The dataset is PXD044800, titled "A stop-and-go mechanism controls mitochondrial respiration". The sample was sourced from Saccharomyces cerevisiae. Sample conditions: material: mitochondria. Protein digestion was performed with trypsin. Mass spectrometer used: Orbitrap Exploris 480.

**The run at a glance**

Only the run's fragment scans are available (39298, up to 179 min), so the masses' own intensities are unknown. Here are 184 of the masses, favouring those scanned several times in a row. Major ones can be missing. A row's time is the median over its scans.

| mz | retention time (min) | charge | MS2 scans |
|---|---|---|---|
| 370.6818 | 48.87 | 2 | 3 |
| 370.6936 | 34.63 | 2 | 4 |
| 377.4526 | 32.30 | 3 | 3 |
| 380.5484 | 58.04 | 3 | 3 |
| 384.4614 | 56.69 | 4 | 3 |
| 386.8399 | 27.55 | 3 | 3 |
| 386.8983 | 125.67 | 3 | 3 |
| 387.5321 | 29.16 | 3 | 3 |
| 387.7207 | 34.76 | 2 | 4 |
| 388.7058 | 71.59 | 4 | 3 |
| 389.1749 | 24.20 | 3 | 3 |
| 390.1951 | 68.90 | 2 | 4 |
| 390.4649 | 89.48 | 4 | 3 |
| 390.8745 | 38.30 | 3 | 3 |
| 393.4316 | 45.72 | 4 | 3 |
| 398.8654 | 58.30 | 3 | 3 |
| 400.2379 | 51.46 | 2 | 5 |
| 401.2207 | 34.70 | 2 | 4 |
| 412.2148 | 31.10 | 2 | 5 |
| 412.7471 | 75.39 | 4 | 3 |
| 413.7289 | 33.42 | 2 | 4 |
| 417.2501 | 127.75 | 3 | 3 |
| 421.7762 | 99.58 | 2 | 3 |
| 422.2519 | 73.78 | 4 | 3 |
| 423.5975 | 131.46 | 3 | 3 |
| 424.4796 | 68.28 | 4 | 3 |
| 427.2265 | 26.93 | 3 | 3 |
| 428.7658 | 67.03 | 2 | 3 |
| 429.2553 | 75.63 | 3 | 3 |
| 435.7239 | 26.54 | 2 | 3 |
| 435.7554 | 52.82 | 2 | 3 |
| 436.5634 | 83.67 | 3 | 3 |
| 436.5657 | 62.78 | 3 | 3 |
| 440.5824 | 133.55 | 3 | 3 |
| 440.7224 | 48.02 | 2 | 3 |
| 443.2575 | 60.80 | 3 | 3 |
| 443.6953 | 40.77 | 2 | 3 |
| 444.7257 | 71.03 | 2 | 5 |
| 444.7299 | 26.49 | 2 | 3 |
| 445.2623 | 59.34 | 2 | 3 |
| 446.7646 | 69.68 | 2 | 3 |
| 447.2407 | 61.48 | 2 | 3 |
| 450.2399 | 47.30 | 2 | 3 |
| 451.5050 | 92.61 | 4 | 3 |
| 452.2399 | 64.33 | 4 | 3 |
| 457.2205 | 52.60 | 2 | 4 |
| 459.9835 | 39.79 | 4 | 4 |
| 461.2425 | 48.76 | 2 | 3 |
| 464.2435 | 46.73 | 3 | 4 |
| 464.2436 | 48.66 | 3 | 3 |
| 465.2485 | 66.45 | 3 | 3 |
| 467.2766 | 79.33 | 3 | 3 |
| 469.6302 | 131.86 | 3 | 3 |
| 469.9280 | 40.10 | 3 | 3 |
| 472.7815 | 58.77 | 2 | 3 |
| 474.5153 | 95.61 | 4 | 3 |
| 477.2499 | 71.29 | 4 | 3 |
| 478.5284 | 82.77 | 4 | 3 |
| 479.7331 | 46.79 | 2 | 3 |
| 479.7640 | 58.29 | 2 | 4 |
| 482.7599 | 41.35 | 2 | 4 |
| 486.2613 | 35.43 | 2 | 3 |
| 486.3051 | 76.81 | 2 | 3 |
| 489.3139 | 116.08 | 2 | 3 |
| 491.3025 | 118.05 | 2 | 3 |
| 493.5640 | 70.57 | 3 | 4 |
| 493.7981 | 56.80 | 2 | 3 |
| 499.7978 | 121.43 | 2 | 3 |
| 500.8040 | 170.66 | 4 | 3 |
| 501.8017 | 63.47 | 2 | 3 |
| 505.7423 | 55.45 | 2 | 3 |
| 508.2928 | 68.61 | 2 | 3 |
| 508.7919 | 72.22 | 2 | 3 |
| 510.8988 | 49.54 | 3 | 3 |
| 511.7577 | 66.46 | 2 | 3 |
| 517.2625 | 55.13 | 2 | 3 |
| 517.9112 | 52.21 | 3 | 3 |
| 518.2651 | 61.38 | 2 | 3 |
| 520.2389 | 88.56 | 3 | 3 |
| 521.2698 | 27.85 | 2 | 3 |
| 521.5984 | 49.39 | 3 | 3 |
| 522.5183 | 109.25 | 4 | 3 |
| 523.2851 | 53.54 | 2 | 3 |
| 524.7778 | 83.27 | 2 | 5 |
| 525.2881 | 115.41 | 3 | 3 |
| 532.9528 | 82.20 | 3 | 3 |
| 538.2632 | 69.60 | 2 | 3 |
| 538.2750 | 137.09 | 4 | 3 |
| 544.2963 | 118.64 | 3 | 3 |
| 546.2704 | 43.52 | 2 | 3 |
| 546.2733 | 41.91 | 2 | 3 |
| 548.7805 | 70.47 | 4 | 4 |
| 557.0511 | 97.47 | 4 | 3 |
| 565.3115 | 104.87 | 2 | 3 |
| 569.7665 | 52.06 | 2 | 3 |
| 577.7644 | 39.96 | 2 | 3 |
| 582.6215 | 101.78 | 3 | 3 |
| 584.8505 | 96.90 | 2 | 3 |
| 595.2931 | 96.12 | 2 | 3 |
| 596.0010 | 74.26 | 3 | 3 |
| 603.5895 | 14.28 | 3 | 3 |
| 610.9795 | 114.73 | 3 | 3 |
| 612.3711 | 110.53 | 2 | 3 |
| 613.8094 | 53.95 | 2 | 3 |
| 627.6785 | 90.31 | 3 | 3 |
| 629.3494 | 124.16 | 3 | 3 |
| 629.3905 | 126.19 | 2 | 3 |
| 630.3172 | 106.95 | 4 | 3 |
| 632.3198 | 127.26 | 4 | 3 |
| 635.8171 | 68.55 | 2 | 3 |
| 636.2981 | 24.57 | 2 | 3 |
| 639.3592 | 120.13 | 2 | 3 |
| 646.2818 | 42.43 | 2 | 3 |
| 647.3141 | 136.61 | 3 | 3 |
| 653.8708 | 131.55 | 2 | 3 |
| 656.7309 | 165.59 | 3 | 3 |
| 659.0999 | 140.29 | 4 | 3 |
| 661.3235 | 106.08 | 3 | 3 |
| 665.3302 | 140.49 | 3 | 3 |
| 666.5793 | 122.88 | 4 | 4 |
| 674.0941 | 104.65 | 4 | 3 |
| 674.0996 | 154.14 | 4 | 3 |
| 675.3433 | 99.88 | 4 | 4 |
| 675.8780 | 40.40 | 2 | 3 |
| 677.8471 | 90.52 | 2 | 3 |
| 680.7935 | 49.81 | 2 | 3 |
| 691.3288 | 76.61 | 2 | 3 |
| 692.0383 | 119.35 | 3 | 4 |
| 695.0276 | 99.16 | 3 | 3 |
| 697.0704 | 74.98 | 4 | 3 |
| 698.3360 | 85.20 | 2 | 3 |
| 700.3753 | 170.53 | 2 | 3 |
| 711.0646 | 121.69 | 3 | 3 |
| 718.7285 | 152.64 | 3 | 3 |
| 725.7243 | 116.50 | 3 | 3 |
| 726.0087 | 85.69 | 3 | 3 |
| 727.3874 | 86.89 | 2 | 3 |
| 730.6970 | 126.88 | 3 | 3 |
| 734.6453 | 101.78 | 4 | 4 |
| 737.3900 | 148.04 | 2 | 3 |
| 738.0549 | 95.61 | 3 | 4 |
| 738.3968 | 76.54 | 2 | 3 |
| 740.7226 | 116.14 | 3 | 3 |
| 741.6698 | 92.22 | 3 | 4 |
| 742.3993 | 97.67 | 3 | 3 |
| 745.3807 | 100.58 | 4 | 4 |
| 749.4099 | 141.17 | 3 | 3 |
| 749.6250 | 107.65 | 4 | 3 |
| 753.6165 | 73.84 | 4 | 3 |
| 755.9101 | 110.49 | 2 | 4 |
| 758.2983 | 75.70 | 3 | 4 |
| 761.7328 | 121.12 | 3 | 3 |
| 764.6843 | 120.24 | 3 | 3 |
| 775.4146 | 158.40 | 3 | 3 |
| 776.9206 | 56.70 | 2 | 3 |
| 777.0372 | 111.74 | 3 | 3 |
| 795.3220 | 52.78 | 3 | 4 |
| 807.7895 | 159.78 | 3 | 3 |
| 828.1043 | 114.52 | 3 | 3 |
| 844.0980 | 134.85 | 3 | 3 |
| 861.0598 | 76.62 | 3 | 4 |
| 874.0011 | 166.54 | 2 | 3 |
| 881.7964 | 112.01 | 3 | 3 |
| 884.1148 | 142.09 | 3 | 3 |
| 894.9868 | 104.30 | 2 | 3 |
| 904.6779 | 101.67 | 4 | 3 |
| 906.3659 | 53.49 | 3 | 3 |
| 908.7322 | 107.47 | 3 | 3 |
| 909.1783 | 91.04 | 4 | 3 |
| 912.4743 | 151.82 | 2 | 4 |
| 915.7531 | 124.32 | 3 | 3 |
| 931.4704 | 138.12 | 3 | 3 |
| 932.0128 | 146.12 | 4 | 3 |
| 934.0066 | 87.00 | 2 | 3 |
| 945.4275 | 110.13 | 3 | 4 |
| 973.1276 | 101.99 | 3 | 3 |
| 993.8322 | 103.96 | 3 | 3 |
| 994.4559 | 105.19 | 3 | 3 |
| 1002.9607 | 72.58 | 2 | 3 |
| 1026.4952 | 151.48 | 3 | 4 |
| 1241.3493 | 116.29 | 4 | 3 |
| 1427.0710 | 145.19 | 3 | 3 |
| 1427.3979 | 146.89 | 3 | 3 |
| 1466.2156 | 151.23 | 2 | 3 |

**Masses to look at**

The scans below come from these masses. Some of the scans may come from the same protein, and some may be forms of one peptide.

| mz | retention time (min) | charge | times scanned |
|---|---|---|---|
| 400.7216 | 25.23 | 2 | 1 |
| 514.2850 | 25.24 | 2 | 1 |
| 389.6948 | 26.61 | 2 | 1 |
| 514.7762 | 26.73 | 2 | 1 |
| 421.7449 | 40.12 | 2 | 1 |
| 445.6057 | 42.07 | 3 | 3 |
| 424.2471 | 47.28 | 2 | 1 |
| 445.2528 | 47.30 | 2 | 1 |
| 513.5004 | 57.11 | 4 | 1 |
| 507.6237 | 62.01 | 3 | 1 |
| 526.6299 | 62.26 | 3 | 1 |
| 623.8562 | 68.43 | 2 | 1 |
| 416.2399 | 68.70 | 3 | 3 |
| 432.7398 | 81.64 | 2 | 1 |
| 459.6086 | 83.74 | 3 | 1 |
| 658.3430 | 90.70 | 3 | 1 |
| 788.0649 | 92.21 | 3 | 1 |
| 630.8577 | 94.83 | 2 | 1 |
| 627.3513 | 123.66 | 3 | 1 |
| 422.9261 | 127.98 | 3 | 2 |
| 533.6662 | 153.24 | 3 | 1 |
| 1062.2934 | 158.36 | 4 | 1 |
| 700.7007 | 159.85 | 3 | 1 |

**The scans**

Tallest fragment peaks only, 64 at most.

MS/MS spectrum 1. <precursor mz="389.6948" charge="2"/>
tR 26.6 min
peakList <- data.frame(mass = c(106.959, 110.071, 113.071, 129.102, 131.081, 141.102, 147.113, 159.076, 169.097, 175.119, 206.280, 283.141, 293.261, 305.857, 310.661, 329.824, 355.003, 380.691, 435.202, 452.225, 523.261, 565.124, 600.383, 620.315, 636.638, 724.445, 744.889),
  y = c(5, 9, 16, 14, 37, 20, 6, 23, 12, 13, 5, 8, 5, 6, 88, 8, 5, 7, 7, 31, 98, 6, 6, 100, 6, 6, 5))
Best match: GTPANYR 0.95
Explained peaks:
131.081  a2
141.102  PA-CO internal
159.076  b2
169.097  PA internal
175.119  y1
283.141  PAN internal
310.661  y5^2
380.691  p-H2O^2
435.202  y3-NH3
452.225  y3
523.261  y4
620.315  y5

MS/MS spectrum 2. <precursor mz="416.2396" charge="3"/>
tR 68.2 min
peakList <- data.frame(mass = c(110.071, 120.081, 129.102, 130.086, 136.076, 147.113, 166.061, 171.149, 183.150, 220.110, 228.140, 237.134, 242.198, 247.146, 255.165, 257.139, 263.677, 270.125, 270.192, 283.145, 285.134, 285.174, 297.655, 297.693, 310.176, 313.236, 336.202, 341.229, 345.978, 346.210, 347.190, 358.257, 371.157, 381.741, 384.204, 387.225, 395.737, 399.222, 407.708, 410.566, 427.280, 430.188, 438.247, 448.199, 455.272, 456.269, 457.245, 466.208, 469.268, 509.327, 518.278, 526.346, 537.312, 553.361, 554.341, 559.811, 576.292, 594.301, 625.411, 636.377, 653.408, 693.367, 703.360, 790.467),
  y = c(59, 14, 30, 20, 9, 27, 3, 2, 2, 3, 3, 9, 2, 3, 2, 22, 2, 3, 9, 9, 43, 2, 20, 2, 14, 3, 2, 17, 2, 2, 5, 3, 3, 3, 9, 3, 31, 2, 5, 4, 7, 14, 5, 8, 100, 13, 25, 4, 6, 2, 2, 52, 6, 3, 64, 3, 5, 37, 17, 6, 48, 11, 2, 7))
Best match: RIANVVHFYK 0.99
Explained peaks:
110.071  imm H
120.081  imm F
129.102  y1-H2O
130.086  y1-NH3
136.076  imm Y
147.113  y1
228.140  b4^2
237.134  VH internal
242.198  a2
257.139  HF-CO internal
270.192  b2
285.134  HF internal
297.655  y4^2
310.176  y2
313.236  a3
336.202  VVH internal
341.229  b3
347.190  y5^2
384.204  VHF internal
387.225  b7-NH3^2
395.737  b7^2
410.566  p-NH3^3
427.280  a4
438.247  b4-NH3
448.199  HFY internal
455.272  b4
457.245  y3
469.268  b8^2
526.346  a5
537.312  b5-NH3
554.341  b5
576.292  y4-H2O
594.301  y4
625.411  a6
636.377  b6-NH3
653.408  b6
693.367  y5
790.467  b7

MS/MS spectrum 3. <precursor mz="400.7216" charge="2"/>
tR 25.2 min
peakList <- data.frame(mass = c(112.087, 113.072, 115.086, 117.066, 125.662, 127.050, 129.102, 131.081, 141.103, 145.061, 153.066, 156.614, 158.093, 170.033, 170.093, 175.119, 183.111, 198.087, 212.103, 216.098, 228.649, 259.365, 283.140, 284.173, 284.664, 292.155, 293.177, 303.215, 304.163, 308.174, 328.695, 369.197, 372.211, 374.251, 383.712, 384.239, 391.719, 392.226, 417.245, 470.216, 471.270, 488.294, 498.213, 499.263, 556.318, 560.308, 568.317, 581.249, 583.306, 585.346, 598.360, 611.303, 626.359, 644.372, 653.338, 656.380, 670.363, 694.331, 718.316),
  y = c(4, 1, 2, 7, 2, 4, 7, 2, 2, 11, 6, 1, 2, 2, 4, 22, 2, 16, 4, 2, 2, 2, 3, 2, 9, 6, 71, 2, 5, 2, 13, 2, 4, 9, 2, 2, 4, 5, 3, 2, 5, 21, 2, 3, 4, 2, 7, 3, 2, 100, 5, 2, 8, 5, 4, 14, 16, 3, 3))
Best match: GSAPNAKR 0.99
Explained peaks:
112.087  imm R-NH3
117.066  a2
127.050  b2-H2O
145.061  b2
158.093  y1-NH3
175.119  y1
198.087  b3-H2O
212.103  PN internal
216.098  b3
283.140  APN internal
284.664  y5-NH3^2
293.177  y5^2
303.215  y2
328.695  y6^2
372.211  y7^2
374.251  y3
391.719  p-H2O^2
471.270  y4-NH3
488.294  y4
568.317  y5-NH3
585.346  y5
656.380  y6

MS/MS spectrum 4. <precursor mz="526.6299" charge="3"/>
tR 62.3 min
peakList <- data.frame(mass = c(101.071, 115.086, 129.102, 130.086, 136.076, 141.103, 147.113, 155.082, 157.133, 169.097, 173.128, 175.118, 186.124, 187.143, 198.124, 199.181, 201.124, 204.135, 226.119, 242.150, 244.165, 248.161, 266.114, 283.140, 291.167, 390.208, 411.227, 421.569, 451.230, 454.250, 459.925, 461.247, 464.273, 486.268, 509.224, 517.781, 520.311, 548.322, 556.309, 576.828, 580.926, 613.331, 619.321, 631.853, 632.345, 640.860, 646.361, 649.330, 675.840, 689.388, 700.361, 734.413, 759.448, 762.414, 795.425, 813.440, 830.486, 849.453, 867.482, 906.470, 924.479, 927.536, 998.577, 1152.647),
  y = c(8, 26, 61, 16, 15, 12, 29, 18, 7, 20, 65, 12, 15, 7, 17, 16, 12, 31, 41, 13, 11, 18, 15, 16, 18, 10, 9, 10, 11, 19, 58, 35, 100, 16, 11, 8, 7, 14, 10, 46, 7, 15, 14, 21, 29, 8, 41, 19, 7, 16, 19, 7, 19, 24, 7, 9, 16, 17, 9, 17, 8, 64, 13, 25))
Best match: SLPQGPAPAIK[Carbamidomethyl]ANTR 0.90
Explained peaks:
101.071  imm Q
141.103  PA-CO internal
155.082  GP internal
169.097  PA internal
173.128  a2
175.118  y1
198.124  PQ-CO internal
201.124  b2
226.119  PQ internal
283.140  PQG internal
390.208  y3
451.230  PQGPA internal
459.925  y13^3
461.247  y4
464.273  y8^2
548.322  y10^2
576.828  y11^2
631.853  y12-H2O^2
632.345  y12-NH3^2
640.860  y12^2
646.361  y5
689.388  y13^2
759.448  y6
830.486  y7
927.536  y8
998.577  y9
1152.647  y11

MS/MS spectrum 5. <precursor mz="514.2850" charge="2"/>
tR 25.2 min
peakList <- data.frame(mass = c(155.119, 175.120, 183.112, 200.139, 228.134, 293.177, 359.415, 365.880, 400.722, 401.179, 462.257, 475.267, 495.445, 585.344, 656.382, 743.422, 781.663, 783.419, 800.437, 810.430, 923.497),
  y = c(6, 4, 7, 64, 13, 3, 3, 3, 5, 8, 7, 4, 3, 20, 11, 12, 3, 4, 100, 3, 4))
Compared with scan 3, this peptide measures about 227.13 Da heavier. Recurring here: that scan's y1, y5, y5^2 and y6.
Best match: NIGSAPNAKR 0.99
Explained peaks:
175.120  y1
200.139  a2
228.134  b2
293.177  y5^2
400.722  y8^2
585.344  y5
656.382  y6
743.422  y7
783.419  y8-NH3
800.437  y8

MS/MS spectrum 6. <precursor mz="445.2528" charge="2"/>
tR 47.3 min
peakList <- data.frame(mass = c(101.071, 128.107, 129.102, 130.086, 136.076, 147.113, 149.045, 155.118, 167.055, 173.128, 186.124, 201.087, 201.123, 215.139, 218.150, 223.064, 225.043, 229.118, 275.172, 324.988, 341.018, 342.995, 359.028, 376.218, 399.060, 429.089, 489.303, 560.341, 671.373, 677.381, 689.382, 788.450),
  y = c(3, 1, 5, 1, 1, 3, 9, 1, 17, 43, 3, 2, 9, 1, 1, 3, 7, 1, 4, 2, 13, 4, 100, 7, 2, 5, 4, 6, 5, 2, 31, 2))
Best match: TVEALTGAK 0.99
Explained peaks:
129.102  y1-H2O
130.086  y1-NH3
147.113  y1
173.128  a2
201.123  b2
218.150  y2
275.172  y3
376.218  y4
489.303  y5
560.341  y6
671.373  y7-H2O
689.382  y7
788.450  y8

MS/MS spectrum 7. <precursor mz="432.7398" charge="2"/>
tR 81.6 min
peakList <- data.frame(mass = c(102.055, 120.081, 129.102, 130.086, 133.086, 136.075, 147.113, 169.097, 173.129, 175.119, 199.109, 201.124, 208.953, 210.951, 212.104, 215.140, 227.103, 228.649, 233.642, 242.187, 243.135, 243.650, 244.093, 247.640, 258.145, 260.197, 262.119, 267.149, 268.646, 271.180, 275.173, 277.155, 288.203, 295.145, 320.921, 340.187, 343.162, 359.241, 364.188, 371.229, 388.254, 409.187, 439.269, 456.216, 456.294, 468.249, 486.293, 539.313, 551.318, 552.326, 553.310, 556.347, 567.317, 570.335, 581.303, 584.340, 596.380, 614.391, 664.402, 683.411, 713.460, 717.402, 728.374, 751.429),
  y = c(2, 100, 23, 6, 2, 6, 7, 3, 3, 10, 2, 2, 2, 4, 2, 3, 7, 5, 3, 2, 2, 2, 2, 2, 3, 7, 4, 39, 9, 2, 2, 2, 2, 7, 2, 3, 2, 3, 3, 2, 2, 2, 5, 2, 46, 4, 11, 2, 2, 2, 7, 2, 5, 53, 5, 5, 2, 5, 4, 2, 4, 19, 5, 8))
Best match: FFNPAIR 0.99
Explained peaks:
120.081  imm F
169.097  PA internal
175.119  y1
212.104  NP internal
228.649  y4^2
262.119  FN internal
267.149  a2
271.180  y2-NH3
277.155  y5-NH3^2
288.203  y2
295.145  b2
359.241  y3
409.187  b3
439.269  y4-NH3
456.294  y4
553.310  y5-NH3
570.335  y5
717.402  y6

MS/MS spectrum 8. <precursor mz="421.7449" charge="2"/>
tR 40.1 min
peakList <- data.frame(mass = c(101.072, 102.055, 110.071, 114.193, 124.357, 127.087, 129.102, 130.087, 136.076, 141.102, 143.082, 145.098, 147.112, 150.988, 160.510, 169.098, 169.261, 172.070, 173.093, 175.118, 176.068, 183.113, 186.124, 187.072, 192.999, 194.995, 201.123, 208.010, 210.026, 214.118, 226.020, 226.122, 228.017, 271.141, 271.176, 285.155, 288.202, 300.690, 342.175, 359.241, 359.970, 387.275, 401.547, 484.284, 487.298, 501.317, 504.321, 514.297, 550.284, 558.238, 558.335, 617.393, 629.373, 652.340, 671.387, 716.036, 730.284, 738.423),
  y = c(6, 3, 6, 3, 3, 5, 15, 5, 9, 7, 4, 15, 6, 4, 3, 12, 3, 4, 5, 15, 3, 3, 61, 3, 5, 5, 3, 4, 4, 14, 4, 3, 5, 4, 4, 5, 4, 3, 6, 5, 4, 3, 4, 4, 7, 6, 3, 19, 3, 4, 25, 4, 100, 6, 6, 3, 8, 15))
Best match: NVAAQAIR 0.99
Explained peaks:
101.072  imm Q
143.082  AA internal
175.118  y1
186.124  a2
214.118  b2
271.141  AAQ internal
271.176  y2-NH3
285.155  b3
288.202  y2
342.175  AAQA internal
359.241  y3
487.298  y4
558.335  y5
629.373  y6

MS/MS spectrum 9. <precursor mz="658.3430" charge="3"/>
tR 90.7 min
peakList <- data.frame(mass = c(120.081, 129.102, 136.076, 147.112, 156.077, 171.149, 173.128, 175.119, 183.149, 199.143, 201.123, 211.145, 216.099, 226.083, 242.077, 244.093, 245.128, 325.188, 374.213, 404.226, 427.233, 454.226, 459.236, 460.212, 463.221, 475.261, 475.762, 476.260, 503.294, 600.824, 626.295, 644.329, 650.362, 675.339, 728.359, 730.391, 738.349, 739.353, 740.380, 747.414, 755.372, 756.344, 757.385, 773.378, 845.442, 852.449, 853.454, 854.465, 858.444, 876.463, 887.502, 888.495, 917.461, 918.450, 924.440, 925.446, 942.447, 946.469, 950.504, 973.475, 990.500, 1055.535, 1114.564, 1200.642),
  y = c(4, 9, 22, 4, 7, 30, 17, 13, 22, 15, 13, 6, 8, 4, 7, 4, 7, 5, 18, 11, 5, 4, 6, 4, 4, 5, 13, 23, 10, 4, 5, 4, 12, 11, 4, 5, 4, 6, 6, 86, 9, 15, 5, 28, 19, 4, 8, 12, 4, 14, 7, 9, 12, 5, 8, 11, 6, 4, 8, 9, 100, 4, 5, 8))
Best match: VVTNSTGNPINEPFVTQR 0.99
Explained peaks:
120.081  imm F
171.149  a2
173.128  VT-CO internal
175.119  y1
183.149  PI-CO internal
199.143  b2
201.123  VT internal
211.145  PI internal
216.099  TN internal
226.083  NE-H2O internal
244.093  NE internal
245.128  PF internal
325.188  NPI internal
374.213  y6^2
404.226  y3
454.226  PINE internal
503.294  y4
600.824  y10^2
650.362  y5
728.359  y13-NH3^2
730.391  y6-NH3
747.414  y6
755.372  b8-H2O
756.344  b8-NH3
773.378  b8
858.444  y7-H2O
876.463  y7
973.475  y8-NH3
990.500  y8
1200.642  y10

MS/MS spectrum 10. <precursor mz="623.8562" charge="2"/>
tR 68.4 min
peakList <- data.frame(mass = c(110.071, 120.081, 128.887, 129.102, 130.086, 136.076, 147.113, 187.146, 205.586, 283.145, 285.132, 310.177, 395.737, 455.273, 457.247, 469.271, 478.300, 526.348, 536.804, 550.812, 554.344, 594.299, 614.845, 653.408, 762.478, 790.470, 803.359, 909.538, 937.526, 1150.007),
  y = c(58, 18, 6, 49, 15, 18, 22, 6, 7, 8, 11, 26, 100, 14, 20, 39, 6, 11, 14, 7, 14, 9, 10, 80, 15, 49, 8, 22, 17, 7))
The same neutral mass as scan 2, at another charge and at about the same time. Recurring here: scan 2's b6, b7, b7^2, b8^2, y1, y2, y3 and y4.
Best match: RIANVVHFYK 0.99
Explained peaks:
110.071  imm H
120.081  imm F
129.102  y1-H2O
130.086  y1-NH3
136.076  imm Y
147.113  y1
310.177  y2
395.737  b7^2
455.273  b4
457.247  y3
469.271  b8^2
526.348  a5
550.812  b9^2
554.344  b5
594.299  y4
614.845  p-H2O^2
653.408  b6
762.478  a7
790.470  b7
909.538  a8
937.526  b8

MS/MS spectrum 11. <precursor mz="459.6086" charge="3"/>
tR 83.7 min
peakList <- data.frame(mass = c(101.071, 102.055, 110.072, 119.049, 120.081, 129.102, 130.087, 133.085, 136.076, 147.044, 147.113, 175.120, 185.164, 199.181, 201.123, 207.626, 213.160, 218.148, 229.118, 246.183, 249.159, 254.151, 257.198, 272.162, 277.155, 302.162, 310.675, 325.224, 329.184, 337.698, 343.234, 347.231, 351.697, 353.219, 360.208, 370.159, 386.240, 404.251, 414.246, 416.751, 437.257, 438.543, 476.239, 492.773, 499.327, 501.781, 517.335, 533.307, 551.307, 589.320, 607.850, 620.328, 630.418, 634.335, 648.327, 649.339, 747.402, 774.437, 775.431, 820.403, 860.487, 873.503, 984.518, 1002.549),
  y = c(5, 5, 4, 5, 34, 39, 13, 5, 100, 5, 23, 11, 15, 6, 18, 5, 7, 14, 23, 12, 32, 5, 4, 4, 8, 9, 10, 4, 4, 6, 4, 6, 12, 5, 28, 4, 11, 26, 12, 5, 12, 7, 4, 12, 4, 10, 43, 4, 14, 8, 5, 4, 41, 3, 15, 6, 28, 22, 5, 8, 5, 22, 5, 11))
Best match: KKDEFVILGTVK 0.99
Explained peaks:
102.055  imm E
120.081  imm F
129.102  b2^2
130.087  y1-NH3
147.113  y1
246.183  y2
254.151  LGT-H2O internal
257.198  b2
272.162  LGT internal
347.231  y3
386.240  y4-H2O
404.251  y4
499.327  y5-H2O
517.335  y5
630.418  y6
648.327  b5
747.402  b6
860.487  b7
Probable co-eluting peptide: YLVEVGKIEEAK/3 at m/z 459.93, with y2 218.148, b2 277.155, y5 589.320, y7 774.437, y8 873.503, y9 1002.549

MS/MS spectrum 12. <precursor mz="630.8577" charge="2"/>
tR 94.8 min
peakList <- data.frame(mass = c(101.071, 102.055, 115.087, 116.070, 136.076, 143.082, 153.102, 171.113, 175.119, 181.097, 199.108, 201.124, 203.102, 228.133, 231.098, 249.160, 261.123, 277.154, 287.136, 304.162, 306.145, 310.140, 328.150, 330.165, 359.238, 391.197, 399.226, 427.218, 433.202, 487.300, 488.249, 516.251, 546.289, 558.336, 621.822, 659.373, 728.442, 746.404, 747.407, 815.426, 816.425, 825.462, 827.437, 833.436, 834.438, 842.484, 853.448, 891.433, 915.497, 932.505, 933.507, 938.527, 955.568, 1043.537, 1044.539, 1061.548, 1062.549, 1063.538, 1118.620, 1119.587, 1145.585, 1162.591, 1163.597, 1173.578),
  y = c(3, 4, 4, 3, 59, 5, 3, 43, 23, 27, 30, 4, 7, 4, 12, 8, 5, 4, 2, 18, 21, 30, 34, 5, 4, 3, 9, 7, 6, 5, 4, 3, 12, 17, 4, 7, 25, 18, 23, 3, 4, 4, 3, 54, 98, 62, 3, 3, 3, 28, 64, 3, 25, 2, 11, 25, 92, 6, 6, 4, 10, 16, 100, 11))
Relative to scan 8, the neutral mass is about 418.23 Da heavier. Recurring here: scan 8's y1, y3, y4 and y5.
Best match: AAYLNVAAQAIR 0.99
Explained peaks:
101.071  imm Q
115.087  a2
136.076  imm Y
143.082  b2
175.119  y1
306.145  b3
359.238  y3
391.197  YLN internal
487.300  y4
558.336  y5
728.442  y7
825.462  y8-NH3
842.484  y8
955.568  y9

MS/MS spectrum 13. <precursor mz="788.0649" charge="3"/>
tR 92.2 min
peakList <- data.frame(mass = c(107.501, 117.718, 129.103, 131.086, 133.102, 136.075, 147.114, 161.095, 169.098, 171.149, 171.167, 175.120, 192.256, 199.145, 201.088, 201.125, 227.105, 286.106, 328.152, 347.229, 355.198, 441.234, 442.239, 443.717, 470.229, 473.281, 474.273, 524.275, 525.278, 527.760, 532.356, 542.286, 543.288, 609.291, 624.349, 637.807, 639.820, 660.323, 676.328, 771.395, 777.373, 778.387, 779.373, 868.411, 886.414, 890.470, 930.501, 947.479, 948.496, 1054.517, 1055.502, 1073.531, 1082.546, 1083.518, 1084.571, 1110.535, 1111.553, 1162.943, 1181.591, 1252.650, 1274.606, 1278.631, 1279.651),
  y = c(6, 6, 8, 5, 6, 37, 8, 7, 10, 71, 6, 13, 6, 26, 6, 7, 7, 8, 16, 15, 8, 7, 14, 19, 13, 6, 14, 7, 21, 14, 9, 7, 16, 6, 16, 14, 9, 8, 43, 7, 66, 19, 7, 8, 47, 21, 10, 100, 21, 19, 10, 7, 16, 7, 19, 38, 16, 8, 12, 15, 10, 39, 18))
Best match: VVPEKDLSTDPAYGLTSDEVAR 0.90
Explained peaks:
136.075  imm Y
169.098  PA internal
171.149  a2
175.120  y1
199.145  b2
201.125  LS internal
227.105  PE internal
355.198  PEK internal
470.229  PEKD internal
474.273  y4
639.820  y12^2
676.328  y6
777.373  y7
890.470  y8
947.479  y9
1073.531  y20-H2O^2
1084.571  b10
1110.535  y10
1181.591  b11
1252.650  b12
1278.631  y12

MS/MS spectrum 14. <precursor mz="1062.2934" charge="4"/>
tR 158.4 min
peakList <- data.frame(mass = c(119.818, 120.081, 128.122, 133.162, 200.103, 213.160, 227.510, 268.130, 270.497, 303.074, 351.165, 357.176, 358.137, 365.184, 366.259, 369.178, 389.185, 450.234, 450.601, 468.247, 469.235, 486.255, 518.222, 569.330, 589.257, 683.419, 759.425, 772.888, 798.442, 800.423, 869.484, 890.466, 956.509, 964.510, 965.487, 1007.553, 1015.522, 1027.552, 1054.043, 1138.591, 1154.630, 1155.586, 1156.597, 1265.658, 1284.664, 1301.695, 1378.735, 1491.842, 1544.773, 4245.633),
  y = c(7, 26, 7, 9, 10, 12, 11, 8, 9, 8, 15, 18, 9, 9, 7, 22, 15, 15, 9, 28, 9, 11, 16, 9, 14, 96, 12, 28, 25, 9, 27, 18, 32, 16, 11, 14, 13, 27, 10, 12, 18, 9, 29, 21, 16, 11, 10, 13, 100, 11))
Best match: IVLNENPLNFFAQVEQAAFAPSTTVPYQEASADPVLQAR 0.90
Explained peaks:
120.081  imm F
200.103  AQ internal
213.160  b2
357.176  LNE internal
358.137  NEN internal
389.185  PYQ internal
486.255  PSTTV internal
518.222  PYQE internal
569.330  b5
683.419  y6
772.888  y14^2
798.442  y7
869.484  y8
956.509  y9
1007.553  b9
1015.522  y19^2
1027.552  y10
1138.591  y11-H2O
1154.630  b10
1156.597  y11
1284.664  y12
1301.695  b11
1544.773  y14

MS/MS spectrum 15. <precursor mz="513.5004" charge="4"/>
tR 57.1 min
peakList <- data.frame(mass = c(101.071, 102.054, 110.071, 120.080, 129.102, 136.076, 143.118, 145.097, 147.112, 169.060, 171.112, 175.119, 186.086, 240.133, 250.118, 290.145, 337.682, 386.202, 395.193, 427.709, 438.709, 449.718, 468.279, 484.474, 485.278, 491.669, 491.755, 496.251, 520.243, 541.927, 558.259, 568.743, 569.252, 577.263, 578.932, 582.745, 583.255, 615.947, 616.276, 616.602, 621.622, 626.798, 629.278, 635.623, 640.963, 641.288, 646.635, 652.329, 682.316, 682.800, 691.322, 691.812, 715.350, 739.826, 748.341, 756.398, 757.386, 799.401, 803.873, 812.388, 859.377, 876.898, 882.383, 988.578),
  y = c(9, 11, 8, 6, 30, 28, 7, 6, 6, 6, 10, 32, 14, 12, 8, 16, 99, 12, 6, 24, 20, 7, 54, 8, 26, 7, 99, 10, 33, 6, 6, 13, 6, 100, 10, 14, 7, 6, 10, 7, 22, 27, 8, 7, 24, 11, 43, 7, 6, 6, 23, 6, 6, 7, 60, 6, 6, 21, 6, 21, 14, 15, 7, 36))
Best match: LGQEKNEVNYSDVREDR 0.99
Explained peaks:
101.071  imm Q
102.054  imm E
136.076  imm Y
143.118  a2
171.112  b2
175.119  y1
186.086  GQ internal
290.145  y2
337.682  y5^2
386.202  QEK internal
395.193  y6^2
438.709  y7^2
520.243  y8^2
541.927  y13^3
558.259  y4-NH3
577.263  y9^2
626.798  y10^2
646.635  y16^3
682.316  y11-H2O^2
682.800  y11-NH3^2
691.322  y11^2
739.826  y12-NH3^2
748.341  y12^2
799.401  b7
803.873  y13-NH3^2
812.388  y13^2

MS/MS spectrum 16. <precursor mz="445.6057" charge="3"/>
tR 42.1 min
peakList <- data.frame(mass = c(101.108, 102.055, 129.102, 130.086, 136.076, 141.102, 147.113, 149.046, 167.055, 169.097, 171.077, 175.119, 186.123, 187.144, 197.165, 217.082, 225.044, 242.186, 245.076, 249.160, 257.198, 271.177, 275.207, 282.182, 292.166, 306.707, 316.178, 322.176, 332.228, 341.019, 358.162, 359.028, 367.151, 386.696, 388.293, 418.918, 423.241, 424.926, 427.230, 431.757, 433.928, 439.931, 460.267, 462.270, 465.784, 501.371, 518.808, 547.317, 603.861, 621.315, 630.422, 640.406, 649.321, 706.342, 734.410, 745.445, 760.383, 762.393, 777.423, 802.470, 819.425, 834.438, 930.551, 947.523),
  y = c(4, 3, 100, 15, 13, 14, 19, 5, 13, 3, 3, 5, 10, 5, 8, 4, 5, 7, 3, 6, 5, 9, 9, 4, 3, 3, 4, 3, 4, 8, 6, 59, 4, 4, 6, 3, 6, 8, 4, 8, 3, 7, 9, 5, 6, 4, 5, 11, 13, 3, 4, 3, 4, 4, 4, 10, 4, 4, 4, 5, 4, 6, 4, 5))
Best match: KAVYLISGDLKK 0.99
Explained peaks:
101.108  a1
129.102  y1-H2O
130.086  y1-NH3
136.076  imm Y
141.102  b3-H2O^2
147.113  y1
257.198  y2-H2O
275.207  y2
282.182  b3-NH3
388.293  y3
439.931  p-NH3^3
462.270  b4
518.808  y9^2
603.861  y11^2
947.523  b9

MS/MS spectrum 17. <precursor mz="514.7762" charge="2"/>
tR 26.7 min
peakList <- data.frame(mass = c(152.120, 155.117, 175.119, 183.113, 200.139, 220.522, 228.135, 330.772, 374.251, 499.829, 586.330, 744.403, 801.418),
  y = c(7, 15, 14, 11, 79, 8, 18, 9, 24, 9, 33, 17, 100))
Compared with scan 5, this peptide measures about 0.98 Da heavier. The peaks in common include scan 5's b2 and y1. Moved by the same mass: that scan's y5 to 586.330, y7 to 744.403, y8 to 801.418.
Best match: NIGSAPN[Deamidated]AKR 0.98
Explained peaks:
175.119  y1
200.139  a2
228.135  b2
374.251  y3
586.330  y5
744.403  y7
801.418  y8

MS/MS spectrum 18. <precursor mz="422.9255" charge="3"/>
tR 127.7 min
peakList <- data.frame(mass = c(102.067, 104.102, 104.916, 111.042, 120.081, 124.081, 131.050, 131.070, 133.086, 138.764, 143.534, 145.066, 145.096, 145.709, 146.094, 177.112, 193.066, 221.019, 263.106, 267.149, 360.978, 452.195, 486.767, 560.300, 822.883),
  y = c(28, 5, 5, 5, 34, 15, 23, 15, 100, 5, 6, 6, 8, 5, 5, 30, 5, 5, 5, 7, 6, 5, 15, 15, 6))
Best match: no reliable match

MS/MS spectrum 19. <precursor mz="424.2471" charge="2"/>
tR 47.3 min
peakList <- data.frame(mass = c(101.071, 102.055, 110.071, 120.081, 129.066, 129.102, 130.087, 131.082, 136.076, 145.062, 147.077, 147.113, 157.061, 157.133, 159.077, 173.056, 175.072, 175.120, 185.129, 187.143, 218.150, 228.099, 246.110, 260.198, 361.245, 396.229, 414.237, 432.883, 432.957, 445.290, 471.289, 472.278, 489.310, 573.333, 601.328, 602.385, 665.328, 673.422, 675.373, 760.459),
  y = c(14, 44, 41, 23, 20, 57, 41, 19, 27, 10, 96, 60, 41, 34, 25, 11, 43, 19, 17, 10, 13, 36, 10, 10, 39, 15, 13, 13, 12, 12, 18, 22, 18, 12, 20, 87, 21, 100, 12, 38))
Best match: SSALQTIK 0.99
Explained peaks:
101.071  imm Q
129.102  y1-H2O
130.087  y1-NH3
131.082  SA-CO internal
147.077  a2
147.113  y1
157.061  b2-H2O
157.133  AL-CO internal
159.077  SA internal
175.072  b2
185.129  AL internal
228.099  b3-H2O
246.110  b3
260.198  y2
361.245  y3
414.237  ALQT internal
471.289  y4-H2O
472.278  y4-NH3
602.385  y5
673.422  y6
760.459  y7

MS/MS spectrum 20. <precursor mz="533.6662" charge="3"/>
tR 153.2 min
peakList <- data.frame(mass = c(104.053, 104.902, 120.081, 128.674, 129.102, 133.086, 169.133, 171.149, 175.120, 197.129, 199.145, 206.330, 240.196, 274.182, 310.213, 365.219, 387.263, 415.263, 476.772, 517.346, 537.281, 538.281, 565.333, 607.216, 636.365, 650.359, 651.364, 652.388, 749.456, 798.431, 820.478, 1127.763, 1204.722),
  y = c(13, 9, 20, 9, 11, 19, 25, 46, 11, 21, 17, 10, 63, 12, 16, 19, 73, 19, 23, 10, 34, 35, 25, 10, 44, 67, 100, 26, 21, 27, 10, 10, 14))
Best match: VVPVLTGLALASIFAK 0.90
Explained peaks:
120.081  imm F
129.102  y1-H2O
171.149  a2
199.145  b2
310.213  PVL internal
365.219  y3
565.333  y5
636.365  y6
749.456  y7
820.478  y8
1204.722  y12

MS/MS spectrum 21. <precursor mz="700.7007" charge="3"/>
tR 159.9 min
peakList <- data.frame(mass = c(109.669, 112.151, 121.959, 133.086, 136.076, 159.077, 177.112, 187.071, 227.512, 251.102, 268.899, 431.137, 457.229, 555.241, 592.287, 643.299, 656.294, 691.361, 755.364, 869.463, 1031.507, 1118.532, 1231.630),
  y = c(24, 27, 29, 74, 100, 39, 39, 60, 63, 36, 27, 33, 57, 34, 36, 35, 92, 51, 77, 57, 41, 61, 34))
Best match: DAIDVELIISYLVTSSM[Oxidation]SK 0.90
Explained peaks:
136.076  imm Y
159.077  a2
187.071  b2
251.102  SY internal
457.229  IDVE internal
555.241  y5
643.299  b6
656.294  y6
691.361  y7-CH4SO
755.364  y7
869.463  b8
1031.507  y9
1118.532  y10
1231.630  y11

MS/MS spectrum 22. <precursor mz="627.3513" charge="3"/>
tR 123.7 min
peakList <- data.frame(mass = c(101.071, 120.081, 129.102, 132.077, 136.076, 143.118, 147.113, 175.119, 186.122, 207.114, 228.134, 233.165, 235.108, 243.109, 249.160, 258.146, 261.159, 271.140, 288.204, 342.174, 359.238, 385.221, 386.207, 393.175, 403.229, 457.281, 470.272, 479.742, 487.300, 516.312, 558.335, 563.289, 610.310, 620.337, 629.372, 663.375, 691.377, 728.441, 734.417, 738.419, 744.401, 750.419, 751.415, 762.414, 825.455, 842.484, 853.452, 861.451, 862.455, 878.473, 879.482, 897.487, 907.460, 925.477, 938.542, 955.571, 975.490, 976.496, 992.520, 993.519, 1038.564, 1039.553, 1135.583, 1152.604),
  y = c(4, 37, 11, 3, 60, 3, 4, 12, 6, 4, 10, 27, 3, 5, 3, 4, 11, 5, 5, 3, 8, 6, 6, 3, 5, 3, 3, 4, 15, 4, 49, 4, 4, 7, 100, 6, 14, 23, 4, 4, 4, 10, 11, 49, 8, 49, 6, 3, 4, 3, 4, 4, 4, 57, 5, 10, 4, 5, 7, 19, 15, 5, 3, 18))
Compared with scan 12, this peptide measures about 619.33 Da heavier. Recurring here: that scan's y1, y3, y4, y5, y7, y8 and y9. Shifted by that mass: scan 12's b2 to 762.414 (b8 here), b3 to 925.477 (b9 here).
Best match: KAGISYAAYLNVAAQAIR 0.99
Explained peaks:
101.071  imm Q
120.081  b3-H2O^2
136.076  imm Y
175.119  y1
207.114  YA-CO internal
228.134  LN internal
235.108  YA internal
258.146  GIS internal
271.140  AAQ internal
288.204  y2
342.174  AAQA internal
359.238  y3
393.175  SYAA internal
457.281  b5
470.272  y4-NH3
487.300  y4
558.335  y5
620.337  b6
629.372  y6
691.377  b7
728.441  y7
734.417  a8
744.401  b8-H2O
762.414  b8
825.455  y8-NH3
842.484  y8
897.487  a9
907.460  b9-H2O
925.477  b9
938.542  y9-NH3
955.571  y9
1038.564  b10
1135.583  b11-NH3
1152.604  b11

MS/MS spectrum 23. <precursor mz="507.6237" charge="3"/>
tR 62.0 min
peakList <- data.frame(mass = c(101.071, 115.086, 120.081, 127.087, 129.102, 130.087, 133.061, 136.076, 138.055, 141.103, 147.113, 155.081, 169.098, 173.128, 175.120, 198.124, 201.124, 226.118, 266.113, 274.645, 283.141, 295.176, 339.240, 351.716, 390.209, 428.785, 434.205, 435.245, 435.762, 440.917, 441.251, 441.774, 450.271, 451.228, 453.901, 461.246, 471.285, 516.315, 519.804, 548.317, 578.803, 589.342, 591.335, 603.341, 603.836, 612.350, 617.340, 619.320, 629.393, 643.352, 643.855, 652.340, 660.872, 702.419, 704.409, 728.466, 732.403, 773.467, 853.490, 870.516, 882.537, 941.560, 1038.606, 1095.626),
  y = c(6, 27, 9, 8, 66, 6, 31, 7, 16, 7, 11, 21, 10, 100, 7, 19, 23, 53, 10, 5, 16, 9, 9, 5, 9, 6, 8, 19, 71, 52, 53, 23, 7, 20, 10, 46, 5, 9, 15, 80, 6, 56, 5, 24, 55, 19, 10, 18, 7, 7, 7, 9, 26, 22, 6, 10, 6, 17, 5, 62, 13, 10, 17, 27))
Compared with scan 4, the neutral mass is about 57.02 Da lighter. Shared peaks include that scan's b2, y1, y3 and y4. Moved by the same mass, divided by the ion's charge: scan 4's y5 to 589.342, y6 to 702.419, y7 to 773.467, y8 to 870.516, y8^2 to 435.762.
Best match: SLPQGPAPAIKANTR 0.99
Explained peaks:
101.071  imm Q
127.087  GP-CO internal
141.103  PA-CO internal
155.081  GP internal
169.098  PA internal
173.128  a2
175.120  y1
198.124  PQ-CO internal
201.124  b2
226.118  PQ internal
283.141  PQG internal
295.176  y5^2
351.716  y6^2
390.209  y3
435.762  y8^2
440.917  y13^3
441.251  y13^3+i
450.271  PAPAI internal
451.228  PQGPA internal
461.246  y4
471.285  y9^2
519.804  y10^2
548.317  y11^2
589.342  y5
603.341  y12-H2O^2
603.836  y12-NH3^2
612.350  y12^2
660.872  y13^2
702.419  y6
773.467  y7
853.490  y8-NH3
870.516  y8
941.560  y9
1038.606  y10
1095.626  y11

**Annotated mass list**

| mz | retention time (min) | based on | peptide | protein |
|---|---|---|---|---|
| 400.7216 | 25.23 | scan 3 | GSAPNAKR | ATP17 |
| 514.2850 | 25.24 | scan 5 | NIGSAPNAKR | ATP17 |
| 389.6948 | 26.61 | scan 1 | GTPANYR | CTA1 |
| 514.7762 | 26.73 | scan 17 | NIGSAPN[Deamidated]AKR | ATP17 |
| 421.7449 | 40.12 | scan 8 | NVAAQAIR | ATP15 |
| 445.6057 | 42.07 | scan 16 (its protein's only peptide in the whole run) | KAVYLISGDLKK | DCK1 (rests on one peptide) |
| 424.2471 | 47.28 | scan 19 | SSALQTIK | TAM41 |
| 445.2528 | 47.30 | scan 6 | TVEALTGAK | LEU4 (or a close relative) |
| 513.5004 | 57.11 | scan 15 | LGQEKNEVNYSDVREDR | CTA1 |
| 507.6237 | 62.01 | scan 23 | SLPQGPAPAIKANTR | ATP17 |
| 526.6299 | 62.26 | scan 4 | SLPQGPAPAIK[Carbamidomethyl]ANTR | ATP17 |
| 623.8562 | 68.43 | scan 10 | RIANVVHFYK | ATP17 |
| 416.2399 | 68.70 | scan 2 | RIANVVHFYK | ATP17 |
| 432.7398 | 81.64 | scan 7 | FFNPAIR | CTA1 |
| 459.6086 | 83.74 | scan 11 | KKDEFVILGTVK | AIM46 |
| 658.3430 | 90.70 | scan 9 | VVTNSTGNPINEPFVTQR | CTA1 |
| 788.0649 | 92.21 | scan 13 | VVPEKDLSTDPAYGLTSDEVAR | PMA2 |
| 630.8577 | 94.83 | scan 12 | AAYLNVAAQAIR | ATP15 |
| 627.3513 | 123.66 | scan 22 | KAGISYAAYLNVAAQAIR | ATP15 |
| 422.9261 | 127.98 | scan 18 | unknown | - |
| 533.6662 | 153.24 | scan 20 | VVPVLTGLALASIFAK | AIM46 |
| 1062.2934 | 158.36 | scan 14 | IVLNENPLNFFAQVEQAAFAPSTTVPYQEASADPVLQAR | CTA1 |
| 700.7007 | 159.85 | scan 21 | DAIDVELIISYLVTSSM[Oxidation]SK | IFA38 (or a close relative) |

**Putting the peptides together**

- Scans 1, 7, 9, 14 and 15: 5 peptides of Peroxisomal catalase A (CTA1, P15202). These scans cover residues 4-38, 201-207, 313-351 and 380-386 of its 515 residues.
- Scans 2, 3, 4, 5, 10, 17 and 23: 4 peptides of ATP synthase subunit f, mitochondrial (ATP17, Q06405). These scans cover residues 20-53 of its 101 residues.
- Scans 8, 12 and 22: 3 peptides of ATP synthase subunit epsilon, mitochondrial (ATP15, P21306). These scans cover residues 6-23 of its 62 residues.
- Scans 11 and 20: 2 peptides of Altered inheritance of mitochondria protein 46, mitochondrial (AIM46, P38885). These scans cover residues 44-59 and 264-275 of its 310 residues.